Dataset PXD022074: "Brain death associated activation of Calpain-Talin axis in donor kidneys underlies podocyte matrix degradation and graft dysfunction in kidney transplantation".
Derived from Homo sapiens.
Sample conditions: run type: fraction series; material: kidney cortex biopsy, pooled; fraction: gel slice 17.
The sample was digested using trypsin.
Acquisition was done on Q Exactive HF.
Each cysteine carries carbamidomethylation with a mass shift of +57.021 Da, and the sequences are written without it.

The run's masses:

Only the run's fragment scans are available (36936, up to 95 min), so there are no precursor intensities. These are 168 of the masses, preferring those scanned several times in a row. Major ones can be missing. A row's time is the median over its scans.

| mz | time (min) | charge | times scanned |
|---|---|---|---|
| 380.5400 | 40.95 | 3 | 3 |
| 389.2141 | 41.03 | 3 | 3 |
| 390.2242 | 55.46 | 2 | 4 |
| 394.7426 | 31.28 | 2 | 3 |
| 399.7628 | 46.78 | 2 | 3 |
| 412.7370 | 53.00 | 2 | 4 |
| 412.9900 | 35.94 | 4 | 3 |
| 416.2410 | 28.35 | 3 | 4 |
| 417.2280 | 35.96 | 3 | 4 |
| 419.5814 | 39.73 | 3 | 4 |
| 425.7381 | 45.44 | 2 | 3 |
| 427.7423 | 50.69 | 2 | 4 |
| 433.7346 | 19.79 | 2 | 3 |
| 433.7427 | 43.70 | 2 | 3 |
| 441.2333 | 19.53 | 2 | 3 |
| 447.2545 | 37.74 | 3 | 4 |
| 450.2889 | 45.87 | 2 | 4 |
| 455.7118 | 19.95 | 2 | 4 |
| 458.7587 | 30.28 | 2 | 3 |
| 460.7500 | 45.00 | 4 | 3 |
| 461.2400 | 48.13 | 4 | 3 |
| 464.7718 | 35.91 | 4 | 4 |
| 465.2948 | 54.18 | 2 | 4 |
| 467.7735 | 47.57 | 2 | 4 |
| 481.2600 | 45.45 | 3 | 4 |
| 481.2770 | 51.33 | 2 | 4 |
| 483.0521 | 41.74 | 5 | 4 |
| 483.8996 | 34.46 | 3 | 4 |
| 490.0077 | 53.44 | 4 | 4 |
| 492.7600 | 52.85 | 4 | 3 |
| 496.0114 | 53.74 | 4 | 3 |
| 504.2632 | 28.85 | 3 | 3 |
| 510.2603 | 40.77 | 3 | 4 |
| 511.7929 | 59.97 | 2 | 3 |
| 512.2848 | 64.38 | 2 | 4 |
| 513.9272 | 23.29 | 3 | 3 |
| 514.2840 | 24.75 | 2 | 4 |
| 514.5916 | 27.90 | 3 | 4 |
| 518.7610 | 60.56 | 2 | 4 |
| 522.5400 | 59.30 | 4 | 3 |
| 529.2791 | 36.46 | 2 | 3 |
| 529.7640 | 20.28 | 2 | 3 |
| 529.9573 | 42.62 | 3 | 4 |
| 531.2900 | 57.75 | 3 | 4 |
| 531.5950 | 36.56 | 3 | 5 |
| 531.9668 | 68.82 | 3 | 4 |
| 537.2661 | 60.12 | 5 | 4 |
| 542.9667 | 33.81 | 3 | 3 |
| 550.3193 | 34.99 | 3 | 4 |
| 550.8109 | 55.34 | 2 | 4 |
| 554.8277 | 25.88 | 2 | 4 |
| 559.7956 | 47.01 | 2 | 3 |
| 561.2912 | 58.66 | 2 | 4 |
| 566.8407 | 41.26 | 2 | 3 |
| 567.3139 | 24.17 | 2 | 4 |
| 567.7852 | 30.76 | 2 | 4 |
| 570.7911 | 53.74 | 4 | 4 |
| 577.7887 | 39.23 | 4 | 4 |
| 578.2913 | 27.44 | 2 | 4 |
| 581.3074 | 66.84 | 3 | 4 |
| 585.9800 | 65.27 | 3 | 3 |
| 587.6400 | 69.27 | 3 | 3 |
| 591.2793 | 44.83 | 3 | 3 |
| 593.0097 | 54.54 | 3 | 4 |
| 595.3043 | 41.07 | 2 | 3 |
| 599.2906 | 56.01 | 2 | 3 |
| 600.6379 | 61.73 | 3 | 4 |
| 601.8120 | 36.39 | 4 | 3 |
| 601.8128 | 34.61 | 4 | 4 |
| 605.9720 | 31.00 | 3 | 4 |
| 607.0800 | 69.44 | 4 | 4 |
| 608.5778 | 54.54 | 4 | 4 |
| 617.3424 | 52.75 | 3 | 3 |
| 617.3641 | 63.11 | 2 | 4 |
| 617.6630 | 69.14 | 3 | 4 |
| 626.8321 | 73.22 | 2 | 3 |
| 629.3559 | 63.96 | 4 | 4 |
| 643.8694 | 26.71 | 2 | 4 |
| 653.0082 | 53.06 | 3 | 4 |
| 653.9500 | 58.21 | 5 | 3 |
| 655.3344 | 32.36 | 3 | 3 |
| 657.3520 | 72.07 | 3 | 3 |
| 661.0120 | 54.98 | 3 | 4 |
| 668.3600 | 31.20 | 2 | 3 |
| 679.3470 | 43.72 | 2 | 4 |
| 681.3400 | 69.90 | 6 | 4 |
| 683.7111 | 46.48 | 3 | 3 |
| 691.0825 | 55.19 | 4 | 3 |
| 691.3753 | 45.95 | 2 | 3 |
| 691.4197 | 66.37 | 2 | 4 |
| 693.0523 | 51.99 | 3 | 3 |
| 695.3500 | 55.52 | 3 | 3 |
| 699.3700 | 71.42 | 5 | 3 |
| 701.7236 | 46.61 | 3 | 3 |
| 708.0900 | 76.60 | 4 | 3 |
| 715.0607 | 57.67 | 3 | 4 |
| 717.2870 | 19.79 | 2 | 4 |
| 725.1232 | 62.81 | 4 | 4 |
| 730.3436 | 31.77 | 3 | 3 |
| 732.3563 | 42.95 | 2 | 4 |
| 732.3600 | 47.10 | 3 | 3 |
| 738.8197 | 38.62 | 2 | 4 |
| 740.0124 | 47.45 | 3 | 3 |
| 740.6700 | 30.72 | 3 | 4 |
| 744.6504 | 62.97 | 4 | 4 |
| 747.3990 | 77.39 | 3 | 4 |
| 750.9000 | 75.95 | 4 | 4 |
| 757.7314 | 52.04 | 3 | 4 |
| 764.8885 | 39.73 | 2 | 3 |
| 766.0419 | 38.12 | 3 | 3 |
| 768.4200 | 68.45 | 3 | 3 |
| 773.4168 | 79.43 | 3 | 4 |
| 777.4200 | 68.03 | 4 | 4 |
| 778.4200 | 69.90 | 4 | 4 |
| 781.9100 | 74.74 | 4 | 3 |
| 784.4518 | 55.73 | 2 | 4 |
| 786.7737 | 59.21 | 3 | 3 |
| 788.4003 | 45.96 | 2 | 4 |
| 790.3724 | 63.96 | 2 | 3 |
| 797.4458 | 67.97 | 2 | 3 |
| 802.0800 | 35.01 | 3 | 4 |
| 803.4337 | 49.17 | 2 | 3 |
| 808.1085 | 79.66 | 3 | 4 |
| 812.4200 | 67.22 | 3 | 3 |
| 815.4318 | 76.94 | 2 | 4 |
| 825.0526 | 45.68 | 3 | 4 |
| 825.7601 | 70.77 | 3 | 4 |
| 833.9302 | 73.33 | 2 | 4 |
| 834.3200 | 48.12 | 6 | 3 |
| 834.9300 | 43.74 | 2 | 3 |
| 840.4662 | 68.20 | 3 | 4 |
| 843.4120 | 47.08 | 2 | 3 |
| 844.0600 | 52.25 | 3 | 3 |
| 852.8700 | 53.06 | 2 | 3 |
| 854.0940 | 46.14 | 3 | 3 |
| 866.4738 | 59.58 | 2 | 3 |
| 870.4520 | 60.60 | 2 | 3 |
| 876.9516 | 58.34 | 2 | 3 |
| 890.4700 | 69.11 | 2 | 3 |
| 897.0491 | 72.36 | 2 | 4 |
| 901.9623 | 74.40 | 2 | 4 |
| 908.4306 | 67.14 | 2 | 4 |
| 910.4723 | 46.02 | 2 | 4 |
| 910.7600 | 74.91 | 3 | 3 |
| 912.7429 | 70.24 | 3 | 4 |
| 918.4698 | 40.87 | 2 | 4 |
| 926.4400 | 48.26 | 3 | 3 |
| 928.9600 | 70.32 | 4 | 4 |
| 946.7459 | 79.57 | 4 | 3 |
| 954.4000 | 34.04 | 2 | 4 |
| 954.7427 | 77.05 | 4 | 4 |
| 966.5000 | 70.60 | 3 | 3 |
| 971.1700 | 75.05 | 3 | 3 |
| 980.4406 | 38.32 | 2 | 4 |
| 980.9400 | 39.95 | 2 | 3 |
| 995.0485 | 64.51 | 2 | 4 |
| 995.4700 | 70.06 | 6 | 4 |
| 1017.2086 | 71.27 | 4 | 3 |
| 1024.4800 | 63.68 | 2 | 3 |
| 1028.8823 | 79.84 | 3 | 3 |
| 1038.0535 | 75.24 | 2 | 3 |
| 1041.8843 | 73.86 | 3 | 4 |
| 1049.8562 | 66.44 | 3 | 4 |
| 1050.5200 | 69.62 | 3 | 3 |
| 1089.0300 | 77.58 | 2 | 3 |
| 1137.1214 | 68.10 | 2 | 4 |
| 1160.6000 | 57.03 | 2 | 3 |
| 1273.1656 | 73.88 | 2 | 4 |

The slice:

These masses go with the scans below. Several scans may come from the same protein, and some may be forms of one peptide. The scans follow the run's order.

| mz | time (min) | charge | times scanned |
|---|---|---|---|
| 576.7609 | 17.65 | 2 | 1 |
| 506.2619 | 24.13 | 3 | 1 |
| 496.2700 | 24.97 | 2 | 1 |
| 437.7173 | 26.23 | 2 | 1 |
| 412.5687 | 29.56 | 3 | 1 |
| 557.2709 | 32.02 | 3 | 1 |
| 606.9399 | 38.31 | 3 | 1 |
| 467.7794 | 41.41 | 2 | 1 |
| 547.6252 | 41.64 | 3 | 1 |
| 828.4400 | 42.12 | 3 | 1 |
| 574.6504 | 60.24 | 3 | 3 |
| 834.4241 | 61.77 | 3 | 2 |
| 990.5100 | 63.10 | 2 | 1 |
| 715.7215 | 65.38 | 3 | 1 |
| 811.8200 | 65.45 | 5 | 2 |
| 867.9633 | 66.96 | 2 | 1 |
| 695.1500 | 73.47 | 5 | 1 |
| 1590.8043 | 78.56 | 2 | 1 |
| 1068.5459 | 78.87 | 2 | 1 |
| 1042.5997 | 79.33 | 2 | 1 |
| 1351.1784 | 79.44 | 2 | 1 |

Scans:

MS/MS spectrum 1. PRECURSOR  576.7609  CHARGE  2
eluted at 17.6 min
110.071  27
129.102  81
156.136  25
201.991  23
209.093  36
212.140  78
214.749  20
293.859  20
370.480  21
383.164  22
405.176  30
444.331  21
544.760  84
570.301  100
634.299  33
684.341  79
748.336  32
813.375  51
What each peak is: 634.299 (y5), 748.336 (y6), 405.176 (b3), 570.301 (y5-CH4SO), 684.341 (y6-CH4SO), 212.140 (b2-CH4SO), 544.760 (prec-CH4SO++)
Peptide matches:
  M[Oxidation]KENPM[Oxidation]TNR (good, 90%)

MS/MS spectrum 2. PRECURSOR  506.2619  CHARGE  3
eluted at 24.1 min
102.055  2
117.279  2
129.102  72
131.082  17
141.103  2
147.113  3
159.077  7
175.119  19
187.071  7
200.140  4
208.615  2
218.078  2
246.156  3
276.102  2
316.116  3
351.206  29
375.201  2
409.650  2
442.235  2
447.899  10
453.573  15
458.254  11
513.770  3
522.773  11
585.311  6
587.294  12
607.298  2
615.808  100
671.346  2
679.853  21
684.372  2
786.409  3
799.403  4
What each peak is: 175.119 (y1), 375.201 (y3), 351.206 (y6++), 458.254 (y8++), 522.773 (y9++), 587.294 (y10++), 615.808 (y11++), 679.853 (y12++), 453.573 (y12+++), 159.077 (b2), 585.311 (y5-NH3), 799.403 (y7-NH3), 513.770 (y9-H2O++), 607.298 (y11-NH3++), 671.346 (y12-NH3++), 131.082 (a2), 187.071 (internal GE), 200.140 (internal AK), 316.116 (internal GEE), 102.055 (imm E)
Peptide matches:
  SAKGEEVDVARAER (firm, 99%)

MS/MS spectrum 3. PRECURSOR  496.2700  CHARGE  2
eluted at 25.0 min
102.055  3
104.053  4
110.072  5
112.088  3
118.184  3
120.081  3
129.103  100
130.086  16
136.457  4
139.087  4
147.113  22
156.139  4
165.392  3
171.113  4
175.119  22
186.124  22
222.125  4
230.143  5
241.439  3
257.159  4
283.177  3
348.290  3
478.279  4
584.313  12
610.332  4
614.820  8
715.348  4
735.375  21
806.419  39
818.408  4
What each peak is: 175.119 (y1), 478.279 (y4), 735.375 (y7), 806.419 (y8), 186.124 (b2), 257.159 (b3), 102.055 (imm E), 112.088 (imm R-NH3), 120.081 (imm F)
Peptide matches:
  GKAGAEGFVR (good, 90%)

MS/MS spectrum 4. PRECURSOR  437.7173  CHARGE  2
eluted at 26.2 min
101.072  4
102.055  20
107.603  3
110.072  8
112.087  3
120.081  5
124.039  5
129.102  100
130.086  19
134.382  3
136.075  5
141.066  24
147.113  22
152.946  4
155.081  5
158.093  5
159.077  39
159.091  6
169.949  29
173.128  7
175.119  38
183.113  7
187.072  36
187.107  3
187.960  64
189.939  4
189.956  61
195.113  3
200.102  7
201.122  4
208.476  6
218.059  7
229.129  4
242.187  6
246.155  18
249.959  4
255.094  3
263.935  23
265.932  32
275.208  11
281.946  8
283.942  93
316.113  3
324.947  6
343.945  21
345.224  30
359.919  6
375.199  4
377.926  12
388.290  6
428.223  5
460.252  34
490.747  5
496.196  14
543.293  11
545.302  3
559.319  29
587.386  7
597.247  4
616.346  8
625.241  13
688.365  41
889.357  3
What each peak is: 175.119 (y1), 246.155 (y2), 345.224 (y3), 460.252 (y4), 559.319 (y5), 688.365 (y6), 187.072 (b2), 316.113 (b3), 158.093 (y1-NH3), 229.129 (y2-NH3), 159.077 (a2), 102.055 (imm E), 112.087 (imm R-NH3)
Peptide matches:
  GEEVDVAR (firm, 99%)

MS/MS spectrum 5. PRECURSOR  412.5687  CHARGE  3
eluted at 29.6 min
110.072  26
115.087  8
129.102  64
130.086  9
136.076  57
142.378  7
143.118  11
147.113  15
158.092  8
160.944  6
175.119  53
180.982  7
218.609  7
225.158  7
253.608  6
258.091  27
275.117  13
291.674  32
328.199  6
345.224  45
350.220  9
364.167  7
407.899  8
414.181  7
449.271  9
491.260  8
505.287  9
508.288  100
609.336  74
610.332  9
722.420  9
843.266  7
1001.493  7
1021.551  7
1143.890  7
What each peak is: 175.119 (y1), 345.224 (y3), 508.288 (y4), 609.336 (y5), 722.420 (y6), 129.102 (b2++), 158.092 (y1-NH3), 328.199 (y3-NH3), 491.260 (y4-NH3), 258.091 (internal PC), 136.076 (imm Y)
Peptide matches:
  KKPCITYGLR (firm, 99%)

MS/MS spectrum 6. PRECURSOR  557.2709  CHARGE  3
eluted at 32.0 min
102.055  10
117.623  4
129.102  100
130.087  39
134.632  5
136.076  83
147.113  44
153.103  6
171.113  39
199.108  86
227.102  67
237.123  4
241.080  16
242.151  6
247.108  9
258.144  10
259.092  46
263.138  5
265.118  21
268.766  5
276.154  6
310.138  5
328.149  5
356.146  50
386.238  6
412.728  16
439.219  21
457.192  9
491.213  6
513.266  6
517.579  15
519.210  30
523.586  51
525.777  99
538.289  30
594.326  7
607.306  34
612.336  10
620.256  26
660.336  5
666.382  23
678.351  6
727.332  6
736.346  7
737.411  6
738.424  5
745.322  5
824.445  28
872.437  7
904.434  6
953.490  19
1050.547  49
What each peak is: 147.113 (y1), 276.154 (y2), 439.219 (y3), 538.289 (y4), 666.382 (y5), 737.411 (y6), 824.445 (y7), 412.728 (y7++), 953.490 (y8), 1050.547 (y9), 525.777 (y9++), 607.306 (y10++), 736.346 (y12++), 523.586 (y13+++), 199.108 (b2), 328.149 (b3), 457.192 (b4), 620.256 (b5), 129.102 (y1-H2O), 130.087 (y1-NH3), 258.144 (y2-H2O), 310.138 (b3-H2O), 171.113 (a2), 227.102 (internal PE), 241.080 (internal EE-H2O), 259.092 (internal EE), 263.138 (internal VY), 356.146 (internal PEE), 386.238 (internal SAKV), 513.266 (internal PESAK), 519.210 (internal PEEY), 612.336 (internal PESAKV), 102.055 (imm E), 136.076 (imm Y)
Peptide matches:
  TPEEYPESAKVYEK (firm, 99%)

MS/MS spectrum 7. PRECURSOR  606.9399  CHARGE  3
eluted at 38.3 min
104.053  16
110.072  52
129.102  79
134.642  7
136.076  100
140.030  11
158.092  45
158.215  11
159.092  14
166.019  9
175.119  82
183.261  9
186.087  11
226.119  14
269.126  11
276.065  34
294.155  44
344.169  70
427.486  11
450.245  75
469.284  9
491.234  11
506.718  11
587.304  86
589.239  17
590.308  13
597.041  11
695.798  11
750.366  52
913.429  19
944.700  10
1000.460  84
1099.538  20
What each peak is: 175.119 (y1), 450.245 (y3), 587.304 (y4), 294.155 (y4++), 750.366 (y5), 913.429 (y6), 1000.460 (y7), 1099.538 (y8), 695.798 (y10++), 186.087 (b2), 589.239 (b5), 158.092 (a2), 276.065 (internal DC), 104.053 (imm M), 110.072 (imm H), 136.076 (imm Y)
Peptide matches:
  NAKDCMVSYYHFQR (firm, 99%)

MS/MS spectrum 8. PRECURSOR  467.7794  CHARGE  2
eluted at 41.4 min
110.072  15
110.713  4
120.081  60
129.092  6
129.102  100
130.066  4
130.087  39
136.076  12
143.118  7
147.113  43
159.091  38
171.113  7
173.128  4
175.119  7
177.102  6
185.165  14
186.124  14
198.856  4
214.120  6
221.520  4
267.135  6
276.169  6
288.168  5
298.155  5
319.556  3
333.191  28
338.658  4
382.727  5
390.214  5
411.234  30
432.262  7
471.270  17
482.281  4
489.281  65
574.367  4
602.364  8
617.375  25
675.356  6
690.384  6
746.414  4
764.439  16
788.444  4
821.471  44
What each peak is: 147.113 (y1), 333.191 (y2), 432.262 (y3), 489.281 (y4), 617.375 (y5), 764.439 (y6), 382.727 (y6++), 821.471 (y7), 411.234 (y7++), 171.113 (b2), 602.364 (b6), 788.444 (b7), 129.102 (y1-H2O), 130.087 (y1-NH3), 471.270 (y4-H2O), 143.118 (a2), 574.367 (a6), 186.124 (internal KG), 276.169 (internal FK), 390.214 (internal GFKG), 120.081 (imm F), 159.091 (imm W)
Peptide matches:
  LGFKGVWK (firm, 99%)

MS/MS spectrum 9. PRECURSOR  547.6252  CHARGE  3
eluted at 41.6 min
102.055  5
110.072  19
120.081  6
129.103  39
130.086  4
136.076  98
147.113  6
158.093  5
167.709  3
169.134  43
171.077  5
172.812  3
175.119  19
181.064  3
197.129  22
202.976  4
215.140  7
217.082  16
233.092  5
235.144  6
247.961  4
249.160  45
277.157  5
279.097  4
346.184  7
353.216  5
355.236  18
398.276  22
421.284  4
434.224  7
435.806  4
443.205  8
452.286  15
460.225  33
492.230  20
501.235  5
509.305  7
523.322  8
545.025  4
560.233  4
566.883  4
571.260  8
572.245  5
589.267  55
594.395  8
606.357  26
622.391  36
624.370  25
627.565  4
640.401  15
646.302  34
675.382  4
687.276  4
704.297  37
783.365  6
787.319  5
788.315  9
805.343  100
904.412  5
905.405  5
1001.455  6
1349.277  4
What each peak is: 175.119 (y1), 346.184 (y3), 460.225 (y4), 589.267 (y5), 704.297 (y6), 805.343 (y7), 904.412 (y8), 1001.455 (y9), 501.235 (y9++), 640.401 (b6), 158.093 (y1-NH3), 571.260 (y5-H2O), 572.245 (y5-NH3), 788.315 (y7-NH3), 492.230 (y9-H2O++), 353.216 (b3-H2O), 452.286 (b4-H2O), 509.305 (b5-H2O), 622.391 (b6-H2O), 102.055 (a1), 215.140 (a2), 169.134 (internal PV-CO), 197.129 (internal PV), 217.082 (internal TD), 398.276 (internal LKVG)
Peptide matches:
  ELKVGIPVTDENGNR (firm, 99%)

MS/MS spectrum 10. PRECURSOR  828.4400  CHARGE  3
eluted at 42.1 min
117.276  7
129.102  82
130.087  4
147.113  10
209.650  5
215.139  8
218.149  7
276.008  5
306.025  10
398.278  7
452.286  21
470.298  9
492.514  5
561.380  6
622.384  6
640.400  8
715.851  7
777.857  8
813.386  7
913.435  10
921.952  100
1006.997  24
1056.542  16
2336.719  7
What each peak is: 147.113 (y1), 218.149 (y2), 715.851 (y14++), 921.952 (y18++), 1006.997 (y20++), 1056.542 (y21++), 470.298 (b4), 640.400 (b6), 129.102 (y1-H2O), 130.087 (y1-NH3), 913.435 (y18-NH3++), 452.286 (b4-H2O), 622.384 (b6-H2O), 215.139 (a2), 398.278 (internal LKVG)
Peptide matches:
  ELKVGIPVTDENGNRLGESANAAK via the M+1 peak (good, 90%)

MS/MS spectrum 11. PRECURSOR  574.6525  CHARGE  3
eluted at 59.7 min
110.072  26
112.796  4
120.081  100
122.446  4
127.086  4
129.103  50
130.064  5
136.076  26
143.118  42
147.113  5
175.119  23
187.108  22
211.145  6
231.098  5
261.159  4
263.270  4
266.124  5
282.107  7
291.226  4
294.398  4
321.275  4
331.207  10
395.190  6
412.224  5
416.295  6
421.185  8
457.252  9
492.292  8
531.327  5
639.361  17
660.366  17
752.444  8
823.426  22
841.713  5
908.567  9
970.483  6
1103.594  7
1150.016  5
What each peak is: 175.119 (y1), 416.295 (y3), 531.327 (y4), 660.366 (y5), 823.426 (y6), 266.124 (b2), 492.292 (b4), 639.361 (b5), 752.444 (b6), 261.159 (internal LF), 110.072 (imm H), 120.081 (imm F), 136.076 (imm Y)
Peptide matches:
  HQILFLFYEDIKR (firm, 99%)

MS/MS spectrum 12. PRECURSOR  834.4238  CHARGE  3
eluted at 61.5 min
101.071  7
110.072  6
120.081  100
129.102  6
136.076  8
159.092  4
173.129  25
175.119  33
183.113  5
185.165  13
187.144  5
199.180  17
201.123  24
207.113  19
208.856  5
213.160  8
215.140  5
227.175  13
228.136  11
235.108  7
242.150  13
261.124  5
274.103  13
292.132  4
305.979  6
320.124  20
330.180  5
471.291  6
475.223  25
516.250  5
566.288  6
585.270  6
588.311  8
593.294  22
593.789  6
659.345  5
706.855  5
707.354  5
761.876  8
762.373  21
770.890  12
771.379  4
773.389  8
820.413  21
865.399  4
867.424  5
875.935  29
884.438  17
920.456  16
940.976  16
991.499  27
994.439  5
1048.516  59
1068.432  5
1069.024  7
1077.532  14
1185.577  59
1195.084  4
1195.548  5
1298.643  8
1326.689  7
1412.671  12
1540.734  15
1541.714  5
What each peak is: 175.119 (y1), 475.223 (y5), 588.311 (y6), 659.345 (y7), 330.180 (y7++), 773.389 (y8), 920.456 (y9), 991.499 (y10), 1048.516 (y11), 1185.577 (y12), 593.294 (y12++), 1298.643 (y13), 706.855 (y14++), 1540.734 (y15), 770.890 (y15++), 820.413 (y16++), 884.438 (y17++), 940.976 (y18++), 1077.532 (y21++), 201.123 (b2), 516.250 (y11-NH3++), 761.876 (y15-H2O++), 762.373 (y15-NH3++), 875.935 (y17-NH3++), 1069.024 (y21-NH3++), 183.113 (b2-H2O), 173.129 (a2), 187.144 (internal TL-CO), 207.113 (internal SF-CO), 215.140 (internal TL), 228.136 (internal QV), 235.108 (internal SF), 242.150 (internal LQ), 274.103 (internal GDT), 320.124 (internal FGD), 101.071 (imm Q), 110.072 (imm H), 120.081 (imm F), 707.354 (y14++ 13C)
Peptide matches:
  LSFGDTLQVQNIHGAFNALGGADR (firm, 99%)

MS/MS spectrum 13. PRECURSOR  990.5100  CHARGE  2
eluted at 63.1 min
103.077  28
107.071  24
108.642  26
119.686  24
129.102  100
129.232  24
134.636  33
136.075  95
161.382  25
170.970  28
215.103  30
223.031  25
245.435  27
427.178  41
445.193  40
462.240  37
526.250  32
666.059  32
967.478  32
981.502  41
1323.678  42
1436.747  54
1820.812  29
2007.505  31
What each peak is: 967.478 (y8), 1323.678 (y11), 1436.747 (y12), 215.103 (b2), 445.193 (b4), 129.102 (y1-H2O), 427.178 (b4-H2O), 526.250 (b5-H2O), 981.502 (prec-H2O++)
Peptide matches:
  VDETVLDKIVQETSFEK (good, 90%)

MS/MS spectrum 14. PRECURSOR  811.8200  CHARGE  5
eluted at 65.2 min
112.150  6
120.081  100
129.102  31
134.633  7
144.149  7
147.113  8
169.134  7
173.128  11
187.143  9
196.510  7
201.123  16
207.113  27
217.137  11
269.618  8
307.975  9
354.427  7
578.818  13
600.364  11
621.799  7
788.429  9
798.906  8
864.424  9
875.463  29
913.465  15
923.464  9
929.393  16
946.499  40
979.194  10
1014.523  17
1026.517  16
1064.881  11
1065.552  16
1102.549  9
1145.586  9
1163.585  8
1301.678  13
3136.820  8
What each peak is: 147.113 (y1), 187.143 (y3++), 788.429 (y6), 875.463 (y7), 946.499 (y8), 578.818 (y10++), 1301.678 (y25++), 1145.586 (y32+++), 201.123 (b2), 1014.523 (b19++), 129.102 (y1-H2O), 913.465 (y16-NH3++), 173.128 (a2), 120.081 (imm F)
Peptide matches:
  LSFGDTLQVQNIHGAFN[Deamidated]ALGGADRLTSNPLASHDYILK (tentative, 40%)
  LSFGDTLQVQNIHGAFNALGGADRLTSNPLASHDYILK via the M+1 peak (speculative, 20%)
  LSFGDTLQVQN[Deamidated]IHGAFNALGGADRLTSNPLASHDYILK (speculative, 10%)

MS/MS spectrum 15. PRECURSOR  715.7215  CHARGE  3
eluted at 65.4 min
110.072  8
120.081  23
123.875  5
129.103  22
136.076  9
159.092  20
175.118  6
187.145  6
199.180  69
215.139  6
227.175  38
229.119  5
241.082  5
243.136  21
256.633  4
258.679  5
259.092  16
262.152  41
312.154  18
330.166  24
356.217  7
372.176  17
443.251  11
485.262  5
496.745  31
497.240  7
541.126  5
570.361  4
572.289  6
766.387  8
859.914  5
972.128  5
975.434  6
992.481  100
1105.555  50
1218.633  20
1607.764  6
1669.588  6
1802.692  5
What each peak is: 175.118 (y1), 262.152 (y2), 766.387 (y6), 992.481 (y8), 496.745 (y8++), 1105.555 (y9), 1218.633 (y10), 227.175 (b2), 356.217 (b3), 485.262 (b4), 199.180 (a2), 187.145 (internal TL-CO), 215.139 (internal TL), 229.119 (internal ID), 241.082 (internal EE-H2O), 243.136 (internal LE), 259.092 (internal EE), 312.154 (internal IDT-H2O), 330.166 (internal IDT), 372.176 (internal LEE), 443.251 (internal IDTL), 120.081 (imm F)
Peptide matches:
  ILEEIDTLILPENFKDSR (firm, 99%)

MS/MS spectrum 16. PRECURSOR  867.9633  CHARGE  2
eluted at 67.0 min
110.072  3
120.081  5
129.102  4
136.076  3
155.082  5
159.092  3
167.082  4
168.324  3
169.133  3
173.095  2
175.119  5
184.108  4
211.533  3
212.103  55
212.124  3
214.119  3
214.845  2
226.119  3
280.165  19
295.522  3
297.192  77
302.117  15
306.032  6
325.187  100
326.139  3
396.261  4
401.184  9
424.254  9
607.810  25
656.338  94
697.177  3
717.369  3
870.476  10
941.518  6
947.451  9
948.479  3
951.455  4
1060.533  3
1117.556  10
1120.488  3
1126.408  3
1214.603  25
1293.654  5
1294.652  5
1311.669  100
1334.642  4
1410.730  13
What each peak is: 175.119 (y1), 717.369 (y5), 947.451 (y7), 1060.533 (y8), 1117.556 (y9), 1214.603 (y10), 607.810 (y10++), 1311.669 (y11), 656.338 (y11++), 1410.730 (y12), 155.082 (b1), 212.103 (b2), 325.187 (b3), 424.254 (b4), 1293.654 (y11-H2O), 1294.652 (y11-NH3), 184.108 (a2), 297.192 (a3), 396.261 (a4), 159.092 (imm W)
Peptide matches:
  [Delta:H(2)C(2)]-QGIVPPGLTENELWR (good, 90%)

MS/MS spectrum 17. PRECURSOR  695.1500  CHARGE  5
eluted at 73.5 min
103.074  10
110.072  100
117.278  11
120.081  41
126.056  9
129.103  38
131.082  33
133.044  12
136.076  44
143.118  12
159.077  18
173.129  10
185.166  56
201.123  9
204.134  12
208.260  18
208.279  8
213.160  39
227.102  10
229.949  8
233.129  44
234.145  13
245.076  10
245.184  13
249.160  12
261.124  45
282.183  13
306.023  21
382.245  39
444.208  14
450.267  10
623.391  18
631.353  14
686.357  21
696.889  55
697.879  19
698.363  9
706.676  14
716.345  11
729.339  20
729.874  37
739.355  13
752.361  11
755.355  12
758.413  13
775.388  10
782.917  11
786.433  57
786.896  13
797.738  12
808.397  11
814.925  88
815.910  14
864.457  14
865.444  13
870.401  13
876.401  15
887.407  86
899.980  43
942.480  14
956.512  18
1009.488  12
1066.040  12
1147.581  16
What each peak is: 245.184 (y2), 382.245 (y3), 623.391 (y5), 696.889 (y12++), 159.077 (b2), 887.407 (b8), 444.208 (b8++), 755.355 (b7-H2O), 870.401 (b8-NH3), 131.082 (a2), 110.072 (imm H), 120.081 (imm F), 133.044 (imm C(cam)), 136.076 (imm Y)
Peptide matches:
  ASDEEKINPPPYLTCESFPHAVDHILQHLL via the M+1 peak (tentative, 60%)

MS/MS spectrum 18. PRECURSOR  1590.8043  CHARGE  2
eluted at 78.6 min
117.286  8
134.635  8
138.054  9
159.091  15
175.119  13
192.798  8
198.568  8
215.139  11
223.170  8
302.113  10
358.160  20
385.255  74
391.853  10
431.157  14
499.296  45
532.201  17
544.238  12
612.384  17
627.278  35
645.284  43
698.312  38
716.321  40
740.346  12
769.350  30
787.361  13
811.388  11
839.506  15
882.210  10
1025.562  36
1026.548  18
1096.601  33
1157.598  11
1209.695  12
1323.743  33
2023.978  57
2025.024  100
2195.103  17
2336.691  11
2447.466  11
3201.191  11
What each peak is: 175.119 (y1), 385.255 (y3), 499.296 (y4), 612.384 (y5), 839.506 (y7), 1025.562 (y9), 1096.601 (y10), 1209.695 (y11), 1323.743 (y12), 215.139 (b2), 645.284 (b5), 1157.598 (b11), 627.278 (b5-H2O), 811.388 (b7-H2O), 302.113 (internal WD), 358.160 (internal DEL), 431.157 (internal WDE), 532.201 (internal TWDE), 544.238 (internal WDEL), 159.091 (imm W)
Peptide matches:
  ITWDELAASGLPSCDAAVNLAGENILNPLR (good, 90%)

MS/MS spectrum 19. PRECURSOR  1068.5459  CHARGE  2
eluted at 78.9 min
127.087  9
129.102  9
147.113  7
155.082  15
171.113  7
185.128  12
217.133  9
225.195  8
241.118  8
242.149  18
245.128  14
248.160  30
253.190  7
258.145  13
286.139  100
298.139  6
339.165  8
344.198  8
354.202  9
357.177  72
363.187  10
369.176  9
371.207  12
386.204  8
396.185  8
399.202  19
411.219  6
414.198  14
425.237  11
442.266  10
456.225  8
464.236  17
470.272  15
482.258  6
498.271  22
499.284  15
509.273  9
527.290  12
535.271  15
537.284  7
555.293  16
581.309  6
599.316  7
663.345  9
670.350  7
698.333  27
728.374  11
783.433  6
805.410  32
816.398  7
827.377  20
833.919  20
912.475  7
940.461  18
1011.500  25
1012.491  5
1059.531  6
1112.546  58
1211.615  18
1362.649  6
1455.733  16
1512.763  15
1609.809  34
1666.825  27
What each peak is: 147.113 (y1), 248.160 (y2), 363.187 (y3), 464.236 (y4), 535.271 (y5), 698.333 (y6), 827.377 (y7), 940.461 (y8), 1011.500 (y9), 1112.546 (y10), 1211.615 (y11), 1455.733 (y13), 728.374 (y13++), 1512.763 (y14), 1609.809 (y15), 805.410 (y15++), 1666.825 (y16), 833.919 (y16++), 286.139 (b3), 357.177 (b4), 129.102 (y1-H2O), 339.165 (b4-H2O), 509.273 (b6-H2O), 663.345 (b8-H2O), 258.145 (a3), 1059.531 (prec-H2O++), 127.087 (internal GP-CO), 155.082 (internal GP), 171.113 (internal GL), 185.128 (internal LA), 217.133 (internal PF-CO), 242.149 (internal GLA), 245.128 (internal PF), 344.198 (internal PFV), 399.202 (internal PGPF), 498.271 (internal PGPFV), 599.316 (internal PGPFVT)
Peptide matches:
  DGLALGPGPFVTALEYATDTK (firm, 99%)

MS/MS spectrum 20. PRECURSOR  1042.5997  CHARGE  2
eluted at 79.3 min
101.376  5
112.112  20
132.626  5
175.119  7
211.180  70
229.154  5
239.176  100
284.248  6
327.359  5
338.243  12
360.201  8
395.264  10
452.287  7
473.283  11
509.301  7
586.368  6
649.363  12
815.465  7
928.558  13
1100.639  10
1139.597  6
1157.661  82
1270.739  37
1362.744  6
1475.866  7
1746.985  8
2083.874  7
What each peak is: 175.119 (y1), 360.201 (y3), 473.283 (y4), 586.368 (y5), 815.465 (y7), 928.558 (y8), 1100.639 (y10), 1157.661 (y11), 1270.739 (y12), 239.176 (b2), 338.243 (b3), 395.264 (b4), 452.287 (b5), 509.301 (b6), 649.363 (b8-H2O), 211.180 (a2)
Peptide matches:
  [Delta:H(2)C(2)]-VLVGGGTGFIGTALTQLLNAR (good, 85%)

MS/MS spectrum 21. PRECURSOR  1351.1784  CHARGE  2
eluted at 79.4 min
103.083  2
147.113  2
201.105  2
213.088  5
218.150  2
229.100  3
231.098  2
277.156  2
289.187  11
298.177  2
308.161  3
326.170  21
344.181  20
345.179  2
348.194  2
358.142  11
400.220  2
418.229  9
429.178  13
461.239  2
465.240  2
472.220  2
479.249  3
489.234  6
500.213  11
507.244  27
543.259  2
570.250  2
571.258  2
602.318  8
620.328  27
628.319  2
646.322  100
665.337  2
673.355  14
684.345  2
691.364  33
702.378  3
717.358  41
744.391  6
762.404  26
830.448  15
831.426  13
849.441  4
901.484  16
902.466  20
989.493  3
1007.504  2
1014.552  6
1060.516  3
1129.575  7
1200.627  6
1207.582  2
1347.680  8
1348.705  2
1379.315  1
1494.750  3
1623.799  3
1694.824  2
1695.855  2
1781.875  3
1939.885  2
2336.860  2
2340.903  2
What each peak is: 147.113 (y1), 218.150 (y2), 289.187 (y3), 418.229 (y4), 646.322 (y6), 717.358 (y7), 830.448 (y8), 901.484 (y9), 1200.627 (y12), 1494.750 (y14), 1623.799 (y15), 1781.875 (y17), 231.098 (b2), 344.181 (b3), 507.244 (b4), 620.328 (b5), 691.364 (b6), 762.404 (b7), 849.441 (b8), 1007.504 (b10), 1207.582 (b12), 400.220 (y4-H2O), 628.319 (y6-H2O), 213.088 (b2-H2O), 326.170 (b3-H2O), 489.234 (b4-H2O), 602.318 (b5-H2O), 673.355 (b6-H2O), 744.391 (b7-H2O), 831.426 (b8-H2O), 902.466 (b9-H2O), 989.493 (b10-H2O), 479.249 (a4), 201.105 (internal PM-CO), 229.100 (internal PM), 277.156 (internal LY), 348.194 (internal YLA), 358.142 (internal PME), 429.178 (internal APME), 500.213 (internal PMEAA)
Peptide matches:
  [Acetyl]-TSLYLAASASAEFFADIALAPMEAAK (good, 85%)

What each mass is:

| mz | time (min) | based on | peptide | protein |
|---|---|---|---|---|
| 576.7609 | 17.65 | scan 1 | M[Oxidation]KENPM[Oxidation]TNR | SULT1C2 |
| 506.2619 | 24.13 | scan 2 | SAKGEEVDVARAER | DDAH1 |
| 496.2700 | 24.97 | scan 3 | GKAGAEGFVR | HTATIP2 |
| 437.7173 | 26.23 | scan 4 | GEEVDVAR | DDAH1 |
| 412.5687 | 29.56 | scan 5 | KKPCITYGLR | CNDP2 |
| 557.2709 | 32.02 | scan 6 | TPEEYPESAKVYEK | DDAH1 |
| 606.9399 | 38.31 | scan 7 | NAKDCMVSYYHFQR | SULT1C2 |
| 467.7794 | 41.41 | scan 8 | LGFKGVWK | SLC25A3 |
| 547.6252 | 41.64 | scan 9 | ELKVGIPVTDENGNR | SFXN1 |
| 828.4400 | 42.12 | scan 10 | ELKVGIPVTDENGNRLGESANAAK via the M+1 peak | SFXN1 |
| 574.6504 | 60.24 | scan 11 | HQILFLFYEDIKR | SULT1C2 |
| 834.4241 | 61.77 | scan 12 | LSFGDTLQVQNIHGAFNALGGADR | ERGIC1 |
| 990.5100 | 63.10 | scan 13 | VDETVLDKIVQETSFEK | SULT1C2 |
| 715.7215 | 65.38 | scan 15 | ILEEIDTLILPENFKDSR | BAG1 |
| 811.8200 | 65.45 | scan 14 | LSFGDTLQVQNIHGAFN[Deamidated]ALGGADRLTSNPLASHDYILK (only a guess) | ERGIC1, if the peptide is right |
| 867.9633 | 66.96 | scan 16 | [Delta:H(2)C(2)]-QGIVPPGLTENELWR | SFXN1 |
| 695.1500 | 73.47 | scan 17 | ASDEEKINPPPYLTCESFPHAVDHILQHLL via the M+1 peak (uncertain) | HDHD2, if the peptide is right |
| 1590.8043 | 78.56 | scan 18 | ITWDELAASGLPSCDAAVNLAGENILNPLR | SDR39U1 |
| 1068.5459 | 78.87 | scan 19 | DGLALGPGPFVTALEYATDTK | HDHD2 |
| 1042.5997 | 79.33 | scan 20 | [Delta:H(2)C(2)]-VLVGGGTGFIGTALTQLLNAR | SDR39U1 |
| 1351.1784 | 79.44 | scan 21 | [Acetyl]-TSLYLAASASAEFFADIALAPMEAAK | SLC25A3 |

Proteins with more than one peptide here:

- Scans 1, 7, 11 and 13: 4 peptides of Sulfotransferase 1C2 (SULT1C2, O00338). These scans cover residues 132-145, 187-199 and 216-241 of its 296 residues.
- Scans 2, 4 and 6: 3 peptides of N(G),N(G)-dimethylarginine dimethylaminohydrolase 1 (DDAH1, O94760). These scans cover residues 32-45 and 238-251 of its 285 residues.
- Scans 8 and 21: 2 peptides of Solute carrier family 25 member 3 (SLC25A3, Q00325). These scans cover residues 162-187 and 306-313 of its 362 residues.
- Scans 9, 10 and 16: 3 peptides of Sideroflexin-1 (SFXN1, Q9H9B4). These scans cover residues 56-70 and 200-223 of its 322 residues.
- Scans 18 and 20: 2 peptides of Epimerase family protein SDR39U1 (SDR39U1, Q9NRG7). These scans cover residues 3-23 and 39-68 of its 293 residues.